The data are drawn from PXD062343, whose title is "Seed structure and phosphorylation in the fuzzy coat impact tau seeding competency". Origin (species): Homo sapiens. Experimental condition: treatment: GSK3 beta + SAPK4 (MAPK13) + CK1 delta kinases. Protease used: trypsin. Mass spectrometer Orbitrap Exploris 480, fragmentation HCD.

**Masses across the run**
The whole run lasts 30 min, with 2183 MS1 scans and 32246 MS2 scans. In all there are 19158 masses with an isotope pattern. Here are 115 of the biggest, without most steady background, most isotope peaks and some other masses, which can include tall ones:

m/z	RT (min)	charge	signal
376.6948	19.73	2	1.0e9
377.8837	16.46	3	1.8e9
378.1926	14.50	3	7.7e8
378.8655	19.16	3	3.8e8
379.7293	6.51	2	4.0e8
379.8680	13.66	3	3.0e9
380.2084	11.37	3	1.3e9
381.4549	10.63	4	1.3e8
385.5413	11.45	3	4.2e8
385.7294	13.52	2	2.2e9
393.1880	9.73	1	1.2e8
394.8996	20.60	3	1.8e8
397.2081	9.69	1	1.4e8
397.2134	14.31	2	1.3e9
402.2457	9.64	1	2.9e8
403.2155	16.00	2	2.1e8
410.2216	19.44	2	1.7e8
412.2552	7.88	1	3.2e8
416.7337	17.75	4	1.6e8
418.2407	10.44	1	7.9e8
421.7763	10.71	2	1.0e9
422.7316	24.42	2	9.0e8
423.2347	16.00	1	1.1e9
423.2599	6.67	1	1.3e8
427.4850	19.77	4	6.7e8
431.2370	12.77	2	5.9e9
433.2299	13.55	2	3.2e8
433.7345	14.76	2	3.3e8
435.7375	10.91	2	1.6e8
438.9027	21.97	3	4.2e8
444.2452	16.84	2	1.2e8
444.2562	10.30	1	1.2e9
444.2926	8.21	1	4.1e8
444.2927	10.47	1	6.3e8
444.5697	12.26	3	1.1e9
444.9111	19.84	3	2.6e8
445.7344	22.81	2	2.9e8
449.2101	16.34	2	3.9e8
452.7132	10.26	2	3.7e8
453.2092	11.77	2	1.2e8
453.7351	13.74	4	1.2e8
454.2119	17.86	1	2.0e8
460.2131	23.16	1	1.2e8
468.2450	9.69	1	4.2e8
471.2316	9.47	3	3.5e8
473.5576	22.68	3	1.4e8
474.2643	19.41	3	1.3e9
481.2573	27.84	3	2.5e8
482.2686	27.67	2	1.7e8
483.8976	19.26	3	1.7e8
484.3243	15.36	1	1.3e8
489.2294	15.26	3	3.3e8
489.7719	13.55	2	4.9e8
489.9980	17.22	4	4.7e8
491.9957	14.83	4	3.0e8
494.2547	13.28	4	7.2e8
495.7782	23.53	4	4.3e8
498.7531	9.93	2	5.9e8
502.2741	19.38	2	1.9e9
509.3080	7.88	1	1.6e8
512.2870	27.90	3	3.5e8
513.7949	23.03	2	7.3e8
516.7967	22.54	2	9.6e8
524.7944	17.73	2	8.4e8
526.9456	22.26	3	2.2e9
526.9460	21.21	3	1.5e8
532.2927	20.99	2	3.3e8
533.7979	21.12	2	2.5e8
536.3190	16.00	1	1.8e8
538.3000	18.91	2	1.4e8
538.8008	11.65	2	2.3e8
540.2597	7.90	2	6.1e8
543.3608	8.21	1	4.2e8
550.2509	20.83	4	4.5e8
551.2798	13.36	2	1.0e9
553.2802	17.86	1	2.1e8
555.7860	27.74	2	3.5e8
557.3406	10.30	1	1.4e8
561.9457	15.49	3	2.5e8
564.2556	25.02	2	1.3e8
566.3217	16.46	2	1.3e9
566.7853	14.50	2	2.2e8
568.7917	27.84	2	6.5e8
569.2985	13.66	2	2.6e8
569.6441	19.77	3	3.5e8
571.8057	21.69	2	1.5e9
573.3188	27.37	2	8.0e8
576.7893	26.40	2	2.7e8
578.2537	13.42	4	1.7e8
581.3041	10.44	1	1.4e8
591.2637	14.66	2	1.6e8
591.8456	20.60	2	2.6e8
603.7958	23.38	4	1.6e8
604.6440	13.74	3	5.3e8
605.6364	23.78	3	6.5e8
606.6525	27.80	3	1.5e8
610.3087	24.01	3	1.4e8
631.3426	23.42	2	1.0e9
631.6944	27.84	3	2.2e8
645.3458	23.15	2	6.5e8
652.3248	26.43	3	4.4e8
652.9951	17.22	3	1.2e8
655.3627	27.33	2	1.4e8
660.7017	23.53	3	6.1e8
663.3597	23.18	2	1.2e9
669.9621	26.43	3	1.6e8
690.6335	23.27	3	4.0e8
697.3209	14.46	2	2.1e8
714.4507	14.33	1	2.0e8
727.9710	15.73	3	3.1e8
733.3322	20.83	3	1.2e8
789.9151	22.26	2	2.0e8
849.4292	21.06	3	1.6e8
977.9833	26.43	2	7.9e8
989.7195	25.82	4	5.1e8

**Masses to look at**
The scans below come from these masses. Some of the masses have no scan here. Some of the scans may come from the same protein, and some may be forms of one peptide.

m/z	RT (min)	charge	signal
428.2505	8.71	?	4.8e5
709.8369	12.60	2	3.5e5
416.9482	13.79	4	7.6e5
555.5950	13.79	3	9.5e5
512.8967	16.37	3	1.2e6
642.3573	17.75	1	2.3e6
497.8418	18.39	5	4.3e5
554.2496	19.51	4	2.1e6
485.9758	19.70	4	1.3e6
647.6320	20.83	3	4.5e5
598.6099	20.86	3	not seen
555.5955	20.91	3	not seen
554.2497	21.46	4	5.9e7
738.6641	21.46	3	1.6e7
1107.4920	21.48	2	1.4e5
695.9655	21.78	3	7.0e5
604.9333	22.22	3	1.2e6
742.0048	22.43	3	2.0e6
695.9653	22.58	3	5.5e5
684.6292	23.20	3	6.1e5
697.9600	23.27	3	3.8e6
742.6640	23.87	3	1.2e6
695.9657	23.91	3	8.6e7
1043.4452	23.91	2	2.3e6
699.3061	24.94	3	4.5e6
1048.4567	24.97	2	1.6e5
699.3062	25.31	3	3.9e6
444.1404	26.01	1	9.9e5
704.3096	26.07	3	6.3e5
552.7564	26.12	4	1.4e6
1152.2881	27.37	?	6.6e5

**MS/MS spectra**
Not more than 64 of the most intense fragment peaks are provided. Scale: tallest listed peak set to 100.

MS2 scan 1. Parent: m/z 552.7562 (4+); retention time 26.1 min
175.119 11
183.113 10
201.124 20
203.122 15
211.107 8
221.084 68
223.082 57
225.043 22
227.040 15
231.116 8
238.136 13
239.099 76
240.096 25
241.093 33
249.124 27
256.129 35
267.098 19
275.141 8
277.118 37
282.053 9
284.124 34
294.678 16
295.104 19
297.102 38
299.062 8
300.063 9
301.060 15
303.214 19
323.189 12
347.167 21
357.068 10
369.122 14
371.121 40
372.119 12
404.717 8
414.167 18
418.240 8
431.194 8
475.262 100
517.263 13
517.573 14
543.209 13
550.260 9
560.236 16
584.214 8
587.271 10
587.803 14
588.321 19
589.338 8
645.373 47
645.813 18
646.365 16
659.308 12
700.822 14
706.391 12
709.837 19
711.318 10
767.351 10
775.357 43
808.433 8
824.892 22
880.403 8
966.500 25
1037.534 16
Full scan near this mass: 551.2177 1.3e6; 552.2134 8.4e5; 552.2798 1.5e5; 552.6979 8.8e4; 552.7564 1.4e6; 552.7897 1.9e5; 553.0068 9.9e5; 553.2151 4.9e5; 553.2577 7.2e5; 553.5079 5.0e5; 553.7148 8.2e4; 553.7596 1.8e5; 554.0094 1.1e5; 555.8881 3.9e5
Putative peptide: [+26.0157]-QEFEVMEDHAGTYGLGDRK (medium)
Assignments: internal VM-CO 203.122; internal VM 231.116; y4²⁺ 238.136; internal EF-CO 249.124; a2 256.129; b2-NH3 267.098; internal EF 277.118; b2 284.124; y5²⁺ 294.678; y2 303.214; y6²⁺ 323.189; y7²⁺ 404.717; b3-NH3 414.167; y3 418.240; b3 431.194; y4 475.262; b4-NH3 543.209; y15³⁺ 550.260; b4 560.236; y11²⁺ 587.803; y6 645.373; b5 659.308; y13-H2O²⁺ 700.822; y13²⁺ 709.837; y14²⁺ 775.357; y7 808.433; y15²⁺ 824.892; y16-H2O²⁺ 880.403; y9 966.500; y10 1037.534

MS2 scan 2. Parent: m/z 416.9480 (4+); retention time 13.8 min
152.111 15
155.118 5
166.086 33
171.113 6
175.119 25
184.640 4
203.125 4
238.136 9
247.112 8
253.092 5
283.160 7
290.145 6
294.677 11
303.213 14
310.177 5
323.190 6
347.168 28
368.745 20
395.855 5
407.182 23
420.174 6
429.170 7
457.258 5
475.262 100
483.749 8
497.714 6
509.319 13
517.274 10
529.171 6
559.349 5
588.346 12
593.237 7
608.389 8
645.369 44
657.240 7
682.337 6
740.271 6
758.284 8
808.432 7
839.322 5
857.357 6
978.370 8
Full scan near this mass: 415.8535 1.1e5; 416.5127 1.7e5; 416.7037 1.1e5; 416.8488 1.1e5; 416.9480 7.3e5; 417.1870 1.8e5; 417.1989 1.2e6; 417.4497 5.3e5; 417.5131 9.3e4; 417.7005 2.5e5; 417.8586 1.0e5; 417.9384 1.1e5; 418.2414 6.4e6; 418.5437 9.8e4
Putative peptide: VM[+15.9949]EDHAGTYGLGDRK (high)
Assignments: y2²⁺ 152.111; internal GL 171.113; y4²⁺ 238.136; b2 247.112; internal DH 253.092; y5²⁺ 294.677; y2 303.213; y6²⁺ 323.190; b8-H2O²⁺ 420.174; b8²⁺ 429.170; y4-H2O 457.258; y4 475.262; y9²⁺ 483.749; internal M[+15.9949]EDH 529.171; y5 588.346; y6 645.369; y7 808.432; b8-H2O 839.322; b8 857.357

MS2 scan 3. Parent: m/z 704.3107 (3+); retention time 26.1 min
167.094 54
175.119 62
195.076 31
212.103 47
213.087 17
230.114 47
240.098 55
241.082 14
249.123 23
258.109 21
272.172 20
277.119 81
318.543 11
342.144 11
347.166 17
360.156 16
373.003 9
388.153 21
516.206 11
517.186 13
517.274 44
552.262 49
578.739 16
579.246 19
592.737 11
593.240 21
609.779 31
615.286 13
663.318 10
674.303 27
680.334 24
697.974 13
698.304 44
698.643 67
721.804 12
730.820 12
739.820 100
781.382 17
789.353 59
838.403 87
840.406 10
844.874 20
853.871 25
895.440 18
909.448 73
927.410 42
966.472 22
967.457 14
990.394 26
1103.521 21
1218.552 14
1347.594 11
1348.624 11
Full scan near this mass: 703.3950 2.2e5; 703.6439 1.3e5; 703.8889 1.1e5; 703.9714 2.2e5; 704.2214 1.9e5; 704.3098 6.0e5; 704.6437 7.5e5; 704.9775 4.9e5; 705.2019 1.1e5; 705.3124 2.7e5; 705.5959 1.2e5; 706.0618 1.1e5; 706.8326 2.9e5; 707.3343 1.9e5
Putative peptide: QEFEVMEDH[+57.0215]AGTYGLGDR (medium)
Assignments: y1 175.119; a2 230.114; b2-H2O 240.098; b2-NH3 241.082; internal EF-CO 249.123; b2 258.109; internal EF 277.119; y3 347.166; internal EVM 360.156; b3-NH3 388.153; b4-H2O 516.206; b4-NH3 517.186; y5 517.274; y10²⁺ 552.262; b9-H2O²⁺ 592.737; y11²⁺ 609.779; b5-H2O 615.286; y6-NH3 663.318; y12²⁺ 674.303; y6 680.334; prec-H2O³⁺ 698.304; prec-NH3³⁺ 698.643; y13-H2O²⁺ 730.820; y13²⁺ 739.820; y7 781.382; y14²⁺ 789.353; y8 838.403; y15-H2O²⁺ 844.874; y15²⁺ 853.871; y9 909.448; y16²⁺ 927.410; b8-H2O 990.394; y10 1103.521; y11 1218.552; y12 1347.594

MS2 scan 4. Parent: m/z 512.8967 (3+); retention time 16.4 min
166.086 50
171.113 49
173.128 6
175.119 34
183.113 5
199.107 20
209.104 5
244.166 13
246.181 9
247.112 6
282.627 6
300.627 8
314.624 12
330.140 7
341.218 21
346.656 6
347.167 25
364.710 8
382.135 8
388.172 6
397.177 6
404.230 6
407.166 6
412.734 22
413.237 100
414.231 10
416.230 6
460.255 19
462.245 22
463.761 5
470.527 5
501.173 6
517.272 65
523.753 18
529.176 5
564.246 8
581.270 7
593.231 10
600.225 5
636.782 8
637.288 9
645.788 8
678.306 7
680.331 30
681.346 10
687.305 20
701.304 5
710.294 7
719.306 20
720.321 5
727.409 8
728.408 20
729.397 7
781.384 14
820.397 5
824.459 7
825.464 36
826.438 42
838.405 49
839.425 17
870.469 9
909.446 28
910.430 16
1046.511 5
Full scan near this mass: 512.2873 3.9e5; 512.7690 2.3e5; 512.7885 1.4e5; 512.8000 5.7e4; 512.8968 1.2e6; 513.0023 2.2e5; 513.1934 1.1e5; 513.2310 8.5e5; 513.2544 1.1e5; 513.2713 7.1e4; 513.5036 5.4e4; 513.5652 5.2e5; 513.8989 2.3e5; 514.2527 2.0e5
Relative to scan 2, this peptide measures about 128.09 Da lighter. Shared peaks include scan 2's b2. Shifted by that mass: scan 2's y2 to 175.119 (y1 here), y4 to 347.167 (y3 here), y5 to 460.255 (y4 here), y6 to 517.272 (y5 here), y7 to 680.331 (y6 here).
Putative peptide: VM[+15.9949]EDHAGTYGLGDR (high)
Assignments: y1 175.119; b2-CH4SO 183.113; b2 247.112; b5²⁺ 314.624; y3-NH3 330.140; y3 347.167; internal EDH 382.135; y4 460.255; y5 517.272; y10²⁺ 523.753; y11²⁺ 581.270; y12-H2O²⁺ 636.782; y12-H2O²⁺ 13C 637.288; y12²⁺ 645.788; y6 680.331; y13-CH4SO²⁺ 687.305; y13-H2O²⁺ 710.294; y13²⁺ 719.306; y7 781.384; y8-H2O 820.397; y8 838.405; y9 909.446; y10 1046.511

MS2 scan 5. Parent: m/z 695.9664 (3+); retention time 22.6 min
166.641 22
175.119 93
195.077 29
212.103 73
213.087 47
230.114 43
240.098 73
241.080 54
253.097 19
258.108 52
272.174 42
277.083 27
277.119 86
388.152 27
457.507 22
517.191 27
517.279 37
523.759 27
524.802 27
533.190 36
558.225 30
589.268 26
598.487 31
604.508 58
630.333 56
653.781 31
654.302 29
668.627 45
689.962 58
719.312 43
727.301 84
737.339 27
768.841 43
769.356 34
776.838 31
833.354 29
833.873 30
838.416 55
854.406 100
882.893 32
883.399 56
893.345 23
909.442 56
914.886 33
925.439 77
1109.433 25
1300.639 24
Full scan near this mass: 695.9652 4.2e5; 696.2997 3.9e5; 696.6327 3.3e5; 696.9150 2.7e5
Relative to scan 4, this peptide measures about 549.21 Da heavier. Recurring here: scan 4's y1, y5, y8 and y9.
Putative peptide: QEFEVM[+15.9949]EDH[+15.9949]AGTYGLGDR (low)
Assignments: y1 175.119; a2 230.114; b2-H2O 240.098; b2-NH3 241.080; b2 258.108; b3-NH3 388.152; b4-NH3 517.191; y5 517.279; y11²⁺ 589.268; y12²⁺ 653.781; prec-H2O³⁺ 689.962; y13²⁺ 727.301; y14²⁺ 776.838; y8 838.416; y16-CH4SO²⁺ 882.893; y16-CH4SO²⁺ 13C 883.399; y9 909.442; y16²⁺ 914.886

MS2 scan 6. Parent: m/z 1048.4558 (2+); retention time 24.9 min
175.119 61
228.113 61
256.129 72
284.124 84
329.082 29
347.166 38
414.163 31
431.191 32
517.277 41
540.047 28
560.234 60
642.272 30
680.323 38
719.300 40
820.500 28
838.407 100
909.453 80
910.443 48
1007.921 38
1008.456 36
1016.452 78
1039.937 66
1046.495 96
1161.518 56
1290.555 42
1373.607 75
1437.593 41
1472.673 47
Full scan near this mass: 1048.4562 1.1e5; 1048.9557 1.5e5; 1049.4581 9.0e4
Relative to scan 4, the neutral mass is about 559.23 Da heavier. The peaks in common include that scan's y1, y3, y5, y8, y9, y10 and y13²⁺.
Putative peptide: [+26.0157]-QEFEVM[+15.9949]EDHAGTYGLGDR (fairly high)
Assignments: y1 175.119; a2 256.129; b2 284.124; y3 347.166; b3-NH3 414.163; b3 431.191; y5 517.277; b4 560.234; b5-NH3 642.272; y13²⁺ 719.300; y8 838.407; y9 909.453; prec-CH4SO²⁺ 1016.452; prec-NH3²⁺ 1039.937; y10 1046.495; y11 1161.518; y12 1290.555; y13-CH4SO 1373.607; y13 1437.593; y14-CH4SO 1472.673

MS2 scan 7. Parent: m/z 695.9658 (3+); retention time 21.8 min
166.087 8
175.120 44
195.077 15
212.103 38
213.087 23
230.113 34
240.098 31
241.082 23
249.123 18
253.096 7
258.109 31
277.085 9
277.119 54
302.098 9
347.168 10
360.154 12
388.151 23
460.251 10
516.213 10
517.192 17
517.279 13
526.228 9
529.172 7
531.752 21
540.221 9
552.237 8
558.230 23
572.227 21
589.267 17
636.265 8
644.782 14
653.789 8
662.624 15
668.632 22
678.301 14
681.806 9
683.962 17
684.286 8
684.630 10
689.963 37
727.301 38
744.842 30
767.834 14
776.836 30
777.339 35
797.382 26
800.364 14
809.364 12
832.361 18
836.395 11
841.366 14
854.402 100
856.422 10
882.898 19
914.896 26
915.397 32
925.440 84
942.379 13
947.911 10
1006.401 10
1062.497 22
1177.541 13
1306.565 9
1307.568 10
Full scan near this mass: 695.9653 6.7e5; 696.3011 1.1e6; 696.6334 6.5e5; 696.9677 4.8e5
Putative peptide: none found

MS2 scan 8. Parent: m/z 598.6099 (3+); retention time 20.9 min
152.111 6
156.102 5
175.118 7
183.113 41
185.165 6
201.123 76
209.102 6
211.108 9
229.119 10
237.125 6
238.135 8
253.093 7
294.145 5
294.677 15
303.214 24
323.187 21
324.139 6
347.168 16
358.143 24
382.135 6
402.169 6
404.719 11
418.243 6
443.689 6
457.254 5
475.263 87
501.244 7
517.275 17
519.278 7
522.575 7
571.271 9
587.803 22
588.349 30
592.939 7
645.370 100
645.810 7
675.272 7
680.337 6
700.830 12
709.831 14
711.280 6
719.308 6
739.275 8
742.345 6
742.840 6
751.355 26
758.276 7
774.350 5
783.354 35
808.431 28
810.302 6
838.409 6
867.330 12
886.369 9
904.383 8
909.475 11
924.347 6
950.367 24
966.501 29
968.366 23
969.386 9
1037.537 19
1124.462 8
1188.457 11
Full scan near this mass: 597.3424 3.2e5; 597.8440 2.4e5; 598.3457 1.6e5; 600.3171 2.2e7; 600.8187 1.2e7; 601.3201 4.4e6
Relative to scan 2, this peptide measures about 129.04 Da heavier. Recurring here: that scan's y2²⁺, y4, y4²⁺, y5, y5²⁺, y6, y6²⁺ and y7.
Putative peptide: EVM[+15.9949]EDHAGTYGLGDRK (high)
Assignments: y2²⁺ 152.111; a2 201.123; internal HA 209.102; b2-H2O 211.108; b2 229.119; y4²⁺ 238.135; internal DH 253.093; y5²⁺ 294.677; y2 303.214; y6²⁺ 323.187; b3-H2O 358.143; internal EDH 382.135; y7²⁺ 404.719; y3 418.243; y4-H2O 457.254; y4 475.263; y10²⁺ 519.278; y14³⁺ 522.575; y11²⁺ 587.803; y5 588.349; prec-NH3³⁺ 592.939; y6 645.370; y13-H2O²⁺ 700.830; y13²⁺ 709.831; b6-H2O 739.275; y14-CH4SO²⁺ 751.355; y14-H2O²⁺ 774.350; y14²⁺ 783.354; y7 808.431; b7-H2O 810.302; b8-H2O 867.330; y8 909.475; y9 966.501; y10 1037.537; b11-H2O 1188.457

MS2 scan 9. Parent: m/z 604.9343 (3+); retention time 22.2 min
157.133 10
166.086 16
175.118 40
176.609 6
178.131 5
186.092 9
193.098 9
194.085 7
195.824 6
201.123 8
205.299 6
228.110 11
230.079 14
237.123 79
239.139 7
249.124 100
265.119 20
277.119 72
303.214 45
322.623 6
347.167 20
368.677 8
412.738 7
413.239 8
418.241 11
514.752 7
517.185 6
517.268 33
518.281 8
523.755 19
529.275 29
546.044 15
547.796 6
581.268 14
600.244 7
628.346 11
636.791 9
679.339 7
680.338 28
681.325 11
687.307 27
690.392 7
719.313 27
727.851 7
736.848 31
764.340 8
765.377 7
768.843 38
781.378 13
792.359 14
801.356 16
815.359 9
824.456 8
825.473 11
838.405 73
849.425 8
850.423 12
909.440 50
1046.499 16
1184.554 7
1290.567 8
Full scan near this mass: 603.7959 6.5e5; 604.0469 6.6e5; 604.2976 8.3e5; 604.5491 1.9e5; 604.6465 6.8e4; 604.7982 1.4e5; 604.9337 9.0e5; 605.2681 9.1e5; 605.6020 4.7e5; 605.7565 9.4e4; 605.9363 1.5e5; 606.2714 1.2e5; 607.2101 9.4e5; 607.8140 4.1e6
Relative to scan 4, this peptide measures about 276.11 Da heavier. Shared peaks include that scan's y6, y7, y8, y9, y10, y10²⁺, y11²⁺ and y13²⁺.
Putative peptide: FEVM[+15.9949]EDHAGTYGLGDR (high)
Assignments: y1 175.118; internal TY-CO 237.123; a2 249.124; internal TY 265.119; b2 277.119; y3 347.167; y10-H2O²⁺ 514.752; y5 517.268; y10²⁺ 523.755; y11²⁺ 581.268; y12-H2O²⁺ 636.791; y6 680.338; y13-CH4SO²⁺ 687.307; y13²⁺ 719.313; y14²⁺ 768.843; y7 781.378; y8 838.405; y9 909.440; y10 1046.499; y12 1290.567

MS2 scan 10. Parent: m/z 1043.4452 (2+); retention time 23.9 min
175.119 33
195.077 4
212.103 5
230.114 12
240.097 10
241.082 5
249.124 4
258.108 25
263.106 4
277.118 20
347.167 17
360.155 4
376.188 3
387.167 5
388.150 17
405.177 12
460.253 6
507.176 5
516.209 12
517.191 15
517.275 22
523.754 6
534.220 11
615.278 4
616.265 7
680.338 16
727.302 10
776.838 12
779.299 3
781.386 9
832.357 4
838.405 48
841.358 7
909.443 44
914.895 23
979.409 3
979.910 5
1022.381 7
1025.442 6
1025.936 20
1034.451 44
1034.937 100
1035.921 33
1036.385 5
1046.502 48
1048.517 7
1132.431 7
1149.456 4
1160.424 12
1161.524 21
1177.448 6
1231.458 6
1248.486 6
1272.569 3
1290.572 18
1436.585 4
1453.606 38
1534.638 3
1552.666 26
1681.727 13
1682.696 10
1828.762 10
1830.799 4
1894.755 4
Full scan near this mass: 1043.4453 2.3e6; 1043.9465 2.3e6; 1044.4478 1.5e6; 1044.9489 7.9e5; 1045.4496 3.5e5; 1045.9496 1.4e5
Relative to scan 6, this peptide measures about 10.02 Da lighter. Shared peaks include that scan's y1, y3, y5, y8, y9, y10, y11 and y12.
Putative peptide: QEFEVM[+31.9898]EDHAGTYGLGDR (fairly high)
Assignments: y1 175.119; a2 230.114; b2-H2O 240.097; b2-NH3 241.082; internal EF-CO 249.124; b2 258.108; internal VM[+31.9898] 263.106; internal EF 277.118; y3 347.167; internal FEV 376.188; b3-H2O 387.167; b3-NH3 388.150; b3 405.177; y4 460.253; internal VM[+31.9898]ED 507.176; b4-H2O 516.209; b4-NH3 517.191; y5 517.275; y10²⁺ 523.754; b4 534.220; b5-H2O 615.278; b5-NH3 616.265; y6 680.338; y13²⁺ 727.302; y14²⁺ 776.838; b6-NH3 779.299; y7 781.386; y15-H2O²⁺ 832.357; y8 838.405; y15²⁺ 841.358; y9 909.443; y16²⁺ 914.895; y17²⁺ 979.409; y17²⁺ 13C 979.910; b8-H2O 1022.381; prec-NH3²⁺ 1034.937; y10 1046.502; a9 1149.456; b9-NH3 1160.424; y11 1161.524; b9 1177.448; b10-NH3 1231.458; b10 1248.486; y12-H2O 1272.569; y12 1290.572; y13-NH3 1436.585; y13 1453.606; y14 1552.666; y15 1681.727; b17-NH3 1894.755

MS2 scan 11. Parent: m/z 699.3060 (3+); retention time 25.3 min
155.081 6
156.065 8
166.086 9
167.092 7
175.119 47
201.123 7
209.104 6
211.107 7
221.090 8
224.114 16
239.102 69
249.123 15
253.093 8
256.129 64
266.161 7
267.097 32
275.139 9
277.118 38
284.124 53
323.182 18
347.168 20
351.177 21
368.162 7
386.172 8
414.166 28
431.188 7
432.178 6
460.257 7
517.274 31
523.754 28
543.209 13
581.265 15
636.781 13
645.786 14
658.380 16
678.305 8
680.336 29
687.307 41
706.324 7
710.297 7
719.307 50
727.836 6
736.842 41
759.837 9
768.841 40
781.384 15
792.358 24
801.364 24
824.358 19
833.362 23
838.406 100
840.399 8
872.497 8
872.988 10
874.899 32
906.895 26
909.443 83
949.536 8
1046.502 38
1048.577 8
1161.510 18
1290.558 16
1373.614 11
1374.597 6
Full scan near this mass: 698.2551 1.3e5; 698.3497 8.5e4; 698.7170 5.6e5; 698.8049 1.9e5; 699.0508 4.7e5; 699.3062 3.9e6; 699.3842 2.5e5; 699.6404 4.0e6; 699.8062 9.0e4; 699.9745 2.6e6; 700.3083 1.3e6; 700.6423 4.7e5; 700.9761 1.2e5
Same neutral mass as scan 6, at another charge and at about the same time. The peaks in common include scan 6's b3, y1, y3, y5, y8, y9, y10 and y13²⁺.
Putative peptide: [+26.0157]-QEFEVM[+15.9949]EDHAGTYGLGDR (medium)
Assignments: b1 155.081; y1 175.119; internal HA 209.104; internal EF-CO 249.123; internal DH 253.093; a2 256.129; b2-NH3 267.097; internal EF 277.118; b2 284.124; y3 347.168; b3-NH3 414.166; b3 431.188; y5 517.274; y10²⁺ 523.754; b4-NH3 543.209; y11²⁺ 581.265; y12-H2O²⁺ 636.781; y12²⁺ 645.786; y6 680.336; y13-CH4SO²⁺ 687.307; y13-H2O²⁺ 710.297; y13²⁺ 719.307; y14-CH4SO²⁺ 736.842; y14-H2O²⁺ 759.837; y14²⁺ 768.841; y7 781.384; y15-CH4SO²⁺ 801.364; y15-H2O²⁺ 824.358; y15²⁺ 833.362; y8 838.406; y16-CH4SO²⁺ 874.899; y16²⁺ 906.895; y9 909.443; y10 1046.502; y13-CH4SO 1373.614

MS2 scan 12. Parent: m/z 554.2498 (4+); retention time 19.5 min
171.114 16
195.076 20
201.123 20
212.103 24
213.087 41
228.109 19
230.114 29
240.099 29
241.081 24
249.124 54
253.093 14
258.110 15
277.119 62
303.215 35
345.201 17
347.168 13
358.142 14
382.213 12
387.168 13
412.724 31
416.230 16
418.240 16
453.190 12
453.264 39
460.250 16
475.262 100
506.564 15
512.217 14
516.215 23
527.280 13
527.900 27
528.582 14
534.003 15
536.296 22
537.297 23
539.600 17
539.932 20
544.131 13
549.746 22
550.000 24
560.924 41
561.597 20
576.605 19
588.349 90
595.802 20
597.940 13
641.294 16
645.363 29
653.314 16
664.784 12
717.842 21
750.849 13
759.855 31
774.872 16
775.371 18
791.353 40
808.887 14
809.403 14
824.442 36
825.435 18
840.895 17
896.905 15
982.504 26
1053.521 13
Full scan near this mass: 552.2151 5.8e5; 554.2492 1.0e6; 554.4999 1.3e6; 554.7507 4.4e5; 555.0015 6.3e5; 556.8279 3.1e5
Putative peptide: unidentified

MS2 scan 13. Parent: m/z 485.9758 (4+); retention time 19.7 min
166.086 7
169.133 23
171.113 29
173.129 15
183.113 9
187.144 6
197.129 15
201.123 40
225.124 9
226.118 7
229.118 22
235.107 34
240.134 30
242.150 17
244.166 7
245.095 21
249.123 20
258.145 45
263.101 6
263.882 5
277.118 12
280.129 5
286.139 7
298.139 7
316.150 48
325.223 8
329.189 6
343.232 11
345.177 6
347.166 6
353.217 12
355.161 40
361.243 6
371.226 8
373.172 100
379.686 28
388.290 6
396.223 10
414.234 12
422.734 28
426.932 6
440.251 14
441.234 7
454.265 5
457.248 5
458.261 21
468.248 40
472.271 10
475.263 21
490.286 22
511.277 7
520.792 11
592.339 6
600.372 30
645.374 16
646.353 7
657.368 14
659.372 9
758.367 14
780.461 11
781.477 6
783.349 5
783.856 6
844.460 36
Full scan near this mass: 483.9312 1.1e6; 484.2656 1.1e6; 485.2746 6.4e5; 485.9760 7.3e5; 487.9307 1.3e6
Putative peptide: FEVM[+15.9949]EDHAGTYGLGDRK (very low)
Assignments: a2 249.123; b2 277.118; y4-H2O 457.248; y4 475.263; y6 645.374; y14²⁺ 783.349; y14²⁺ 13C 783.856

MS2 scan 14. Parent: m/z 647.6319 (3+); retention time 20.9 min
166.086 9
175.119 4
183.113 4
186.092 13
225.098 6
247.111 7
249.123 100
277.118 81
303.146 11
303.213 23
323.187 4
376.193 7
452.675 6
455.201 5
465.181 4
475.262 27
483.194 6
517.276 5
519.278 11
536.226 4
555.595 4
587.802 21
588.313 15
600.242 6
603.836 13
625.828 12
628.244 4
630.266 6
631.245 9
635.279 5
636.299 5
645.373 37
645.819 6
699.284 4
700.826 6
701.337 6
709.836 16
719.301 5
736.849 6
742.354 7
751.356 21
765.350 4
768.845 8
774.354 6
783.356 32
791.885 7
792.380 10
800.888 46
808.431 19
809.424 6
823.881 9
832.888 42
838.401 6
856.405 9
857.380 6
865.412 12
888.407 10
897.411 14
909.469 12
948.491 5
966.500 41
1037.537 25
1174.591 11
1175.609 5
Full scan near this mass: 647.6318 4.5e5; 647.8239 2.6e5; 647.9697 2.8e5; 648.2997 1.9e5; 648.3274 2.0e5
Against scan 9, the neutral mass is about 128.09 Da heavier. The peaks in common include that scan's b2. Shifted by that mass: that scan's y1 to 303.213 (y2 here), y3 to 475.262 (y4 here), y5 to 645.373 (y6 here), y6 to 808.431 (y7 here), y8 to 966.500 (y9 here).
Putative peptide: FEVM[+15.9949]EDHAGTYGLGDRK (high)
Assignments: internal VM[+15.9949] 247.111; a2 249.123; b2 277.118; y2 303.213; y6²⁺ 323.187; b7²⁺ 452.675; y4 475.262; y15³⁺ 555.595; y11²⁺ 587.802; y6 645.373; y13-H2O²⁺ 700.826; y13²⁺ 709.836; y14-CH4SO²⁺ 751.356; y14-H2O²⁺ 774.354; y14²⁺ 783.356; y15-CH4SO²⁺ 800.888; y7 808.431; y15-H2O²⁺ 823.881; y15²⁺ 832.888; y16-CH4SO²⁺ 865.412; y16-H2O²⁺ 888.407; y16²⁺ 897.411; y9-H2O 948.491; y9 966.500; y10 1037.537; y11 1174.591

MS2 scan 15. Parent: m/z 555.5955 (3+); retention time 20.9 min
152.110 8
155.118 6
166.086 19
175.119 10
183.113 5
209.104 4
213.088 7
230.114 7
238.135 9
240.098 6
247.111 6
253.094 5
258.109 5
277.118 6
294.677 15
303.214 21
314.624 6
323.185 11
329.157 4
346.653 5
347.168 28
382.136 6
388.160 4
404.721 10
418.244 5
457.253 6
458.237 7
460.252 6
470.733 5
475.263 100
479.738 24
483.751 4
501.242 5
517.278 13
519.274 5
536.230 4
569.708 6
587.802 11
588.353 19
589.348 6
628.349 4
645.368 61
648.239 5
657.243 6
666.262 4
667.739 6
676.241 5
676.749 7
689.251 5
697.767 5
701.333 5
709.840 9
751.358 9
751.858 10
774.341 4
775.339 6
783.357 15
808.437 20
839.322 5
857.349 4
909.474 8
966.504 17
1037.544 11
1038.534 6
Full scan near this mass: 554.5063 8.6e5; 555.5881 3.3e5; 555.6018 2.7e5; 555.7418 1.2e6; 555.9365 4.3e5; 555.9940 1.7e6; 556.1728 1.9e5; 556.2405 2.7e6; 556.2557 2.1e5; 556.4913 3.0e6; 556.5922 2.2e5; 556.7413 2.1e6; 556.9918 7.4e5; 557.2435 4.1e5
The same neutral mass as scan 2, at another charge, but 7 min later. The peaks in common include that scan's y4, y4²⁺, y5, y5²⁺, y6, y6²⁺, y7 and y9²⁺.
Putative peptide: VM[+15.9949]EDHAGTYGLGDRK (high)
Assignments: y2²⁺ 152.110; b2-CH4SO 183.113; internal HA 209.104; internal AGT 230.114; y4²⁺ 238.135; b2 247.111; internal DH 253.094; y5²⁺ 294.677; y2 303.214; b5²⁺ 314.624; y6²⁺ 323.185; internal GDR 329.157; internal EDH 382.136; y7²⁺ 404.721; y3 418.244; y4-H2O 457.253; y4-NH3 458.237; y4 475.263; y9²⁺ 483.751; y10²⁺ 519.274; y11²⁺ 587.802; y5 588.353; y6-NH3 628.349; y6 645.368; y13-NH3²⁺ 701.333; y13²⁺ 709.840; y14-CH4SO²⁺ 751.358; y14-CH4SO²⁺ 13C 751.858; y14-H2O²⁺ 774.341; y14²⁺ 783.357; y7 808.437; b8 857.349; y8 909.474; y9 966.504; y10 1037.544

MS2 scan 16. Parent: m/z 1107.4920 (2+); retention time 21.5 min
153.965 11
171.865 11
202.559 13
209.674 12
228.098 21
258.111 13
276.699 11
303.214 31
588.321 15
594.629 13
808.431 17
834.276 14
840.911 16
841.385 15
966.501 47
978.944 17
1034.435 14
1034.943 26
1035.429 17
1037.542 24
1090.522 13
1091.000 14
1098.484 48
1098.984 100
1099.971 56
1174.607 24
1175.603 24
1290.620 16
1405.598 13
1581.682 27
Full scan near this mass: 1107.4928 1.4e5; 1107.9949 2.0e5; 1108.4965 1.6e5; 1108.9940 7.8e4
Putative peptide: QEFEVM[+31.9898]EDHAGTYGLGDRK (very low)
Assignments: b2 258.111; y2 303.214; y7 808.431; y9 966.501; y17²⁺ 978.944; b18²⁺ 1034.435; y18-NH3²⁺ 1034.943; y10 1037.542; prec-H2O²⁺ 1098.484; prec-NH3²⁺ 1098.984; y11 1174.607; y11 13C 1175.603; y14 1581.682

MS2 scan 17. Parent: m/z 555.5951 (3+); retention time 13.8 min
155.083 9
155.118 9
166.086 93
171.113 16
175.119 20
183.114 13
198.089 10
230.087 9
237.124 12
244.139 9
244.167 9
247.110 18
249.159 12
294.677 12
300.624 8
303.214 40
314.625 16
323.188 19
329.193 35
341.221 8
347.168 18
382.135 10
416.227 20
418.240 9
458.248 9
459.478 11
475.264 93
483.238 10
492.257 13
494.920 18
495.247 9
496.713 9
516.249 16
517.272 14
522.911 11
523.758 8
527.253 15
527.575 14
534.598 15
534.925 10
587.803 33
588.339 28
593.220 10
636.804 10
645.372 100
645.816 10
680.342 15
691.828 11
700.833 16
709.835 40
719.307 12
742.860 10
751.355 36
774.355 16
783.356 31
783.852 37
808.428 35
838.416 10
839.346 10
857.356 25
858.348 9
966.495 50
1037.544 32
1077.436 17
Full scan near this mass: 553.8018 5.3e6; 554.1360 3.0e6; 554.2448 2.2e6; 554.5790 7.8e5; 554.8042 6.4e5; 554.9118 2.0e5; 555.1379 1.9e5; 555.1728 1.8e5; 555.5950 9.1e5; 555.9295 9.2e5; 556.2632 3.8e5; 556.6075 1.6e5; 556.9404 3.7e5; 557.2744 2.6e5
The same neutral mass as scan 2, at another charge and at about the same time. Recurring here: scan 2's b8, y2, y4, y5, y5²⁺, y6, y6²⁺ and y7.
Putative peptide: VM[+15.9949]EDHAGTYGLGDRK (high)
Assignments: internal GL 171.113; b2-CH4SO 183.114; b2 247.110; y5²⁺ 294.677; y2 303.214; b5²⁺ 314.625; y6²⁺ 323.188; internal EDH 382.135; y3 418.240; y4 475.264; y11²⁺ 587.803; y5 588.339; y12-NH3²⁺ 636.804; y6 645.372; y13-H2O²⁺ 700.833; y13²⁺ 709.835; y14-CH4SO²⁺ 751.355; y14-H2O²⁺ 774.355; y14²⁺ 783.356; y14²⁺ 13C 783.852; y7 808.428; b8-H2O 839.346; b8 857.356; y9 966.495; y10 1037.544; b10 1077.436

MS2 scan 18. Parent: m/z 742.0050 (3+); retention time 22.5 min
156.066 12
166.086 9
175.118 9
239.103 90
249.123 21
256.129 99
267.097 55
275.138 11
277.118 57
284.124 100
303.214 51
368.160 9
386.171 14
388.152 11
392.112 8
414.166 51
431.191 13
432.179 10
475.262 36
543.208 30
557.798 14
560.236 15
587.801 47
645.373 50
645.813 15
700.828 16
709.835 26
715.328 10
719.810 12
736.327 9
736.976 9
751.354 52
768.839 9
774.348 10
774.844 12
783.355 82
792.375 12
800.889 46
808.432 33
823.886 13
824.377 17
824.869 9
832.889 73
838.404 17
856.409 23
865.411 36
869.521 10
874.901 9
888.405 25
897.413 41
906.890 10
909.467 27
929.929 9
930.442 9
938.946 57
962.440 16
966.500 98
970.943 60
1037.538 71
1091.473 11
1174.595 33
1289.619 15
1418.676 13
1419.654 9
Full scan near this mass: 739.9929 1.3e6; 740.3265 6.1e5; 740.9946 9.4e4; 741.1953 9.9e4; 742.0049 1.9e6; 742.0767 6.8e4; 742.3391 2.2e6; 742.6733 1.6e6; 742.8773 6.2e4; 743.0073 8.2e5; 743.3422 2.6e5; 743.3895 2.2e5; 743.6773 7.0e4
Relative to scan 6, the neutral mass is about 128.10 Da heavier. Recurring here: scan 6's b2, b3 and b4. Moved by the same mass: that scan's y1 to 303.214 (y2 here), y3 to 475.262 (y4 here), y5 to 645.373 (y6 here), y8 to 966.500 (y9 here), y9 to 1037.538 (y10 here).
Putative peptide: [+26.0157]-QEFEVM[+15.9949]EDHAGTYGLGDRK (medium)
Assignments: internal EF-CO 249.123; a2 256.129; b2-NH3 267.097; internal EF 277.118; b2 284.124; y2 303.214; internal M[+15.9949]ED 392.112; b3-NH3 414.166; b3 431.191; y4 475.262; b4-NH3 543.208; b4 560.236; y11²⁺ 587.801; y6 645.373; y13-H2O²⁺ 700.828; y13²⁺ 709.835; prec-NH3³⁺ 736.327; y14-CH4SO²⁺ 751.354; y14-H2O²⁺ 774.348; y14-NH3²⁺ 774.844; y14²⁺ 783.355; y15-CH4SO²⁺ 800.889; y7 808.432; y15-H2O²⁺ 823.886; y15-NH3²⁺ 824.377; y15²⁺ 832.889; y16-CH4SO²⁺ 865.411; y16-H2O²⁺ 888.405; y16²⁺ 897.413; y17-CH4SO²⁺ 938.946; y9 966.500; y17²⁺ 970.943; y10 1037.538; y11 1174.595; y12 1289.619; y13 1418.676

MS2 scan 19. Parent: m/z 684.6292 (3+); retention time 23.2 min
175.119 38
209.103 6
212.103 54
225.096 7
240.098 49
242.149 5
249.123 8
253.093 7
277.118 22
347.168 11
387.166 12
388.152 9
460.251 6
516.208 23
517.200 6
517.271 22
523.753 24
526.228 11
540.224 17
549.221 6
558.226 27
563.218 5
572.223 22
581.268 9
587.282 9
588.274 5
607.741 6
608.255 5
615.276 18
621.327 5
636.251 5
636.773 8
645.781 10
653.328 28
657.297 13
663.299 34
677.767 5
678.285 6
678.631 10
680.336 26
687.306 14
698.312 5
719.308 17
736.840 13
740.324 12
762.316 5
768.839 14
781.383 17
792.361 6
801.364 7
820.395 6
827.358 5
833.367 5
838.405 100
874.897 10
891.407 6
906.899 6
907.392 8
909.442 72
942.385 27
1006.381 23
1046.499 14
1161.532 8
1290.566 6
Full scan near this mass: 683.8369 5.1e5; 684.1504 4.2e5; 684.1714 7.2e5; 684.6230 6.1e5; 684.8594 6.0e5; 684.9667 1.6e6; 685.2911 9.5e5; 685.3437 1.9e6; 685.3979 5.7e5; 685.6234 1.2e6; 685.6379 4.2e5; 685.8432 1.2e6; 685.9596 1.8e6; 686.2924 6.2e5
Against scan 6, this peptide measures about 44.03 Da lighter. Recurring here: that scan's y3, y5, y8, y9, y10, y11, y12 and y13²⁺. Moved by the same mass: that scan's b2 to 240.098, b3 to 387.166, b4 to 516.208.
Putative peptide: QE[-18.0106]FEVM[+15.9949]EDHAGTYGLGDR (medium); or QEFE[-18.0106]VM[+15.9949]EDHAGTYGLGDR (very low)
The fragments leave the site open.
Assignments for the first candidate: y1 175.119; internal HA 209.103; a2 212.103; internal DH-CO 225.096; b2 240.098; internal FE-CO 249.123; internal DH 253.093; internal FE 277.118; y3 347.168; b3 387.166; internal E[-18.0106]FE 388.152; y4 460.251; b4 516.208; y5 517.271; y10²⁺ 523.753; b9-H2O²⁺ 563.218; b9²⁺ 572.223; y11²⁺ 581.268; a5 587.282; b10²⁺ 607.741; b5 615.276; b11²⁺ 636.251; y12²⁺ 645.781; prec-CH4SO³⁺ 663.299; b12-H2O²⁺ 677.767; prec-H2O³⁺ 678.631; y6 680.336; y13-CH4SO²⁺ 687.306; b6-CH4SO 698.312; y13²⁺ 719.308; y14-CH4SO²⁺ 736.840; b6 762.316; y14²⁺ 768.839; y7 781.383; y15-CH4SO²⁺ 801.364; y8-H2O 820.395; b7-CH4SO 827.358; y15²⁺ 833.367; y8 838.405; y16-CH4SO²⁺ 874.897; y16²⁺ 906.899; y9 909.442; b8-CH4SO 942.385; b8 1006.381; y10 1046.499; y11 1161.532; y12 1290.566

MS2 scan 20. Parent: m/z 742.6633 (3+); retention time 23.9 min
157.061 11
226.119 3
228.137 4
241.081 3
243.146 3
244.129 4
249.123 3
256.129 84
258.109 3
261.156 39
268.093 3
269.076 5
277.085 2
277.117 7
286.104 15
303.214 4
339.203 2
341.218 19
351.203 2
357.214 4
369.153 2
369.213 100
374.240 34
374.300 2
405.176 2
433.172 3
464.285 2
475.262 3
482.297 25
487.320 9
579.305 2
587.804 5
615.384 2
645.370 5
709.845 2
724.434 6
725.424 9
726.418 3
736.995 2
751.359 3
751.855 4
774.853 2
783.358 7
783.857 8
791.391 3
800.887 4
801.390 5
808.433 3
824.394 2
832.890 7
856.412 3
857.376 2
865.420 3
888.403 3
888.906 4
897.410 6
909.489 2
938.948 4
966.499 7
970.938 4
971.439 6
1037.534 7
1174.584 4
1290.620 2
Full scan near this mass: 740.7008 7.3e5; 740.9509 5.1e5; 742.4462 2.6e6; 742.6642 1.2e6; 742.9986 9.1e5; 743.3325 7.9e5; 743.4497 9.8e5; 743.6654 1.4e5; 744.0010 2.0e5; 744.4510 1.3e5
Relative to scan 14, this peptide measures about 285.09 Da heavier. Recurring here: that scan's y9, y10, y11, y11²⁺, y13²⁺, y14²⁺, y15²⁺ and y16²⁺.
Putative peptide: [+27.9949]-QEFEVM[+15.9949]EDHAGTYGLGDRK (fairly high)
Assignments: b1 157.061; internal GLG 228.137; a2 258.109; b2-H2O 268.093; b2-NH3 269.076; b2 286.104; y2 303.214; a3 405.176; b3 433.172; y4 475.262; y11²⁺ 587.804; y6 645.370; y13²⁺ 709.845; prec-NH3³⁺ 736.995; y14-CH4SO²⁺ 751.359; y14-CH4SO²⁺ 13C 751.855; y14-NH3²⁺ 774.853; y14²⁺ 783.358; y14²⁺ 13C 783.857; y15-CH4SO²⁺ 800.887; y15-CH4SO²⁺ 13C 801.390; y7 808.433; y15²⁺ 832.890; y16-H2O²⁺ 888.403; y16-NH3²⁺ 888.906; y16²⁺ 897.410; y8 909.489; y17-CH4SO²⁺ 938.948; y9 966.499; y17²⁺ 970.938; y17²⁺ 13C 971.439; y10 1037.534; y11 1174.584

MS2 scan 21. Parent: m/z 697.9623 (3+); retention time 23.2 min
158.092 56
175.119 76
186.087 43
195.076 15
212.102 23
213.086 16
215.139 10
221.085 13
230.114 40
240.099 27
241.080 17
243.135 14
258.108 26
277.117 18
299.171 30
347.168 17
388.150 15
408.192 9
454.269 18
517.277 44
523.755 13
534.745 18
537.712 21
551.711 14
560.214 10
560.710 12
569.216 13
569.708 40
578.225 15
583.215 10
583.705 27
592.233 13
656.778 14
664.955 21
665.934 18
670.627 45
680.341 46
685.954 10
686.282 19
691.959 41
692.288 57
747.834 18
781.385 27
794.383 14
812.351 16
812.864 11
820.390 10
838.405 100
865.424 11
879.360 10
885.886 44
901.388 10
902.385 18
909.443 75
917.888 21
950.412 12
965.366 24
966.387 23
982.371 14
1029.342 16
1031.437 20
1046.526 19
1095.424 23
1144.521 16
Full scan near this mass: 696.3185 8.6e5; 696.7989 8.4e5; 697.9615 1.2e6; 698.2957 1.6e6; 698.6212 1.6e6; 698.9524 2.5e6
Relative to scan 6, this peptide measures about 4.03 Da lighter. The peaks in common include that scan's y1, y3, y5, y8 and y9.
Putative peptide: QEFEVM[+15.9949]EDHAGTYGLGDR with a sodium ion in place of a proton (+21.982 Da) (unlocalised) (fairly high)
Assignments: y1-NH3 158.092; y1 175.119; a2 230.114; b2-H2O 240.099; b2-NH3 241.080; b2 258.108; internal EF 277.117; y3 347.168; b3-NH3 388.150; y5 517.277; y10²⁺ 523.755; b9-H2O²⁺ 583.215; b9-NH3²⁺ 583.705; y12²⁺ 656.778; y6 680.341; prec-H2O³⁺ 691.959; prec-NH3³⁺ 692.288; y7 781.385; y8-H2O 820.390; y8 838.405; y16-CH4SO²⁺ 885.886; y9 909.443; y16²⁺ 917.888; b8-CH4SO 982.371; b8-NH3 1029.342

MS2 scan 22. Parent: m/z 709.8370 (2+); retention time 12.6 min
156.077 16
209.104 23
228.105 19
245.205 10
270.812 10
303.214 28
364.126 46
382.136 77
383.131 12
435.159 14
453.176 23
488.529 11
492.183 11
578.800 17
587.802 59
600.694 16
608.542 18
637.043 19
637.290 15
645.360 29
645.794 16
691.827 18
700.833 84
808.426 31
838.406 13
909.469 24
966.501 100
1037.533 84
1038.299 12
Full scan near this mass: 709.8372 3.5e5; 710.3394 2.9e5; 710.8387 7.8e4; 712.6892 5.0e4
Against scan 2, the neutral mass is about 246.10 Da lighter. The peaks in common include that scan's y2, y6 and y7.
Putative peptide: EDHAGTYGLGDRK (high)
Assignments: internal HA 209.104; y2 303.214; b3-H2O 364.126; b3 382.136; b4-H2O 435.159; b4 453.176; b5-H2O 492.183; y11-H2O²⁺ 578.800; y11²⁺ 587.802; y6 645.360; prec-H2O²⁺ 700.833; y7 808.426; y8 909.469; y9 966.501; y10 1037.533

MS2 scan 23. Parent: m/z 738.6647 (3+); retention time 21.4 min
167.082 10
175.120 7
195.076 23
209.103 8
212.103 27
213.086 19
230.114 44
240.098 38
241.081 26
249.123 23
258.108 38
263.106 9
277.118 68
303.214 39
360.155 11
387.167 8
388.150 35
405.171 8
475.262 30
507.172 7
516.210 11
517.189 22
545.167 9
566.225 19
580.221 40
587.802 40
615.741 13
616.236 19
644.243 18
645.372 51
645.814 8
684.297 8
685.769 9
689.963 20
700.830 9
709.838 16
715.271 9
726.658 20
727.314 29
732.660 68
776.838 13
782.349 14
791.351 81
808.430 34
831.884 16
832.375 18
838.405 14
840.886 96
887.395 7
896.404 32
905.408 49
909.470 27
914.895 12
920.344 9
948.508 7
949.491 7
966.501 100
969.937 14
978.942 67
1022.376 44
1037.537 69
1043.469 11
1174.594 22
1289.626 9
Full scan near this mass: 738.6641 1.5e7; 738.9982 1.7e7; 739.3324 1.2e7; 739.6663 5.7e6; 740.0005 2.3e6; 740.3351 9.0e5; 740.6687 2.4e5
Compared with scan 10, this peptide measures about 128.10 Da heavier. The peaks in common include scan 10's b2. Shifted by that mass: that scan's y1 to 303.214 (y2 here), y3 to 475.262 (y4 here), y5 to 645.372 (y6 here), y6 to 808.430 (y7 here), y7 to 909.470 (y8 here).
Putative peptide: QEFEVM[+31.9898]EDHAGTYGLGDRK (fairly high)
Assignments: internal HA 209.103; a2 230.114; b2-H2O 240.098; b2-NH3 241.081; internal EF-CO 249.123; b2 258.108; internal VM[+31.9898] 263.106; internal EF 277.118; y2 303.214; b3-H2O 387.167; b3-NH3 388.150; y4 475.262; internal VM[+31.9898]ED 507.172; b4-H2O 516.210; b4-NH3 517.189; internal M[+31.9898]EDH 545.167; b9-H2O²⁺ 580.221; y11²⁺ 587.802; b10-H2O²⁺ 615.741; b10-NH3²⁺ 616.236; y6 645.372; y13-H2O²⁺ 700.830; y13²⁺ 709.838; prec-H2O³⁺ 732.660; y14-H2O²⁺ 782.349; y14²⁺ 791.351; y7 808.430; y15-H2O²⁺ 831.884; y15-NH3²⁺ 832.375; y15²⁺ 840.886; y16-H2O²⁺ 896.404; y16²⁺ 905.408; y8 909.470; y9 966.501; y17-H2O²⁺ 969.937; y17²⁺ 978.942; b8-H2O 1022.376; y10 1037.537; y18²⁺ 1043.469; y11 1174.594; y12 1289.626

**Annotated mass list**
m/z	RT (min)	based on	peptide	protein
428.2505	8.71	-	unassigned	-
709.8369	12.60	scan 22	EDHAGTYGLGDRK	MAPT
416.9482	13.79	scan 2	VM[+15.9949]EDHAGTYGLGDRK	MAPT
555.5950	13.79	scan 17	VM[+15.9949]EDHAGTYGLGDRK	MAPT
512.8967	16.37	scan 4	VM[+15.9949]EDHAGTYGLGDR	MAPT
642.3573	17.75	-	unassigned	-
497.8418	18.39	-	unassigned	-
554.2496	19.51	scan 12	unassigned	-
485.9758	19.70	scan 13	FEVM[+15.9949]EDHAGTYGLGDRK (only a guess)	MAPT, if the peptide is right
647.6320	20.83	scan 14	FEVM[+15.9949]EDHAGTYGLGDRK	MAPT
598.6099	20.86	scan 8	EVM[+15.9949]EDHAGTYGLGDRK	MAPT
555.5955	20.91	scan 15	VM[+15.9949]EDHAGTYGLGDRK	MAPT
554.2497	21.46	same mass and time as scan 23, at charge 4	QEFEVM[+31.9898]EDHAGTYGLGDRK	MAPT
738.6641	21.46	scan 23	QEFEVM[+31.9898]EDHAGTYGLGDRK	MAPT
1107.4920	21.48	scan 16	QEFEVM[+31.9898]EDHAGTYGLGDRK (only a guess)	MAPT, if the peptide is right
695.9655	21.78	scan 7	unassigned	-
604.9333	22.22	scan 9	FEVM[+15.9949]EDHAGTYGLGDR	MAPT
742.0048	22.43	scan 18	[+26.0157]-QEFEVM[+15.9949]EDHAGTYGLGDRK (uncertain)	MAPT, if the peptide is right
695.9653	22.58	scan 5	QEFEVM[+15.9949]EDH[+15.9949]AGTYGLGDR (uncertain)	MAPT, if the peptide is right
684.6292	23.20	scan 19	QE[-18.0106]FEVM[+15.9949]EDHAGTYGLGDR (site uncertain)	MAPT
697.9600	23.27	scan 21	QEFEVM[+15.9949]EDHAGTYGLGDR with a sodium ion in place of a proton (+21.982 Da); the site is not settled	MAPT
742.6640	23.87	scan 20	[+27.9949]-QEFEVM[+15.9949]EDHAGTYGLGDRK	MAPT
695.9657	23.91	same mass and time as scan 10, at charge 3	QEFEVM[+31.9898]EDHAGTYGLGDR	MAPT
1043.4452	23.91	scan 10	QEFEVM[+31.9898]EDHAGTYGLGDR	MAPT
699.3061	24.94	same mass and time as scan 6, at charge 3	[+26.0157]-QEFEVM[+15.9949]EDHAGTYGLGDR	MAPT
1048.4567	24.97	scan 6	[+26.0157]-QEFEVM[+15.9949]EDHAGTYGLGDR	MAPT
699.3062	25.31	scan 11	[+26.0157]-QEFEVM[+15.9949]EDHAGTYGLGDR (uncertain)	MAPT, if the peptide is right
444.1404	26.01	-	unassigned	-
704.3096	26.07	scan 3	QEFEVMEDH[+57.0215]AGTYGLGDR (uncertain)	MAPT, if the peptide is right
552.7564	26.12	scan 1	[+26.0157]-QEFEVMEDHAGTYGLGDRK (uncertain)	MAPT, if the peptide is right
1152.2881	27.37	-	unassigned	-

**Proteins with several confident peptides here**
- Scans 2, 4, 6, 8, 9, 10, 14, 15, 17, 19, 20, 21, 22 and 23: 8 peptides of Microtubule-associated protein tau (MAPT, P10636). These scans cover residues 6-24 of its 758 residues. Scans 1, 3, 5, 11, 13, 16 and 18 may belong here too.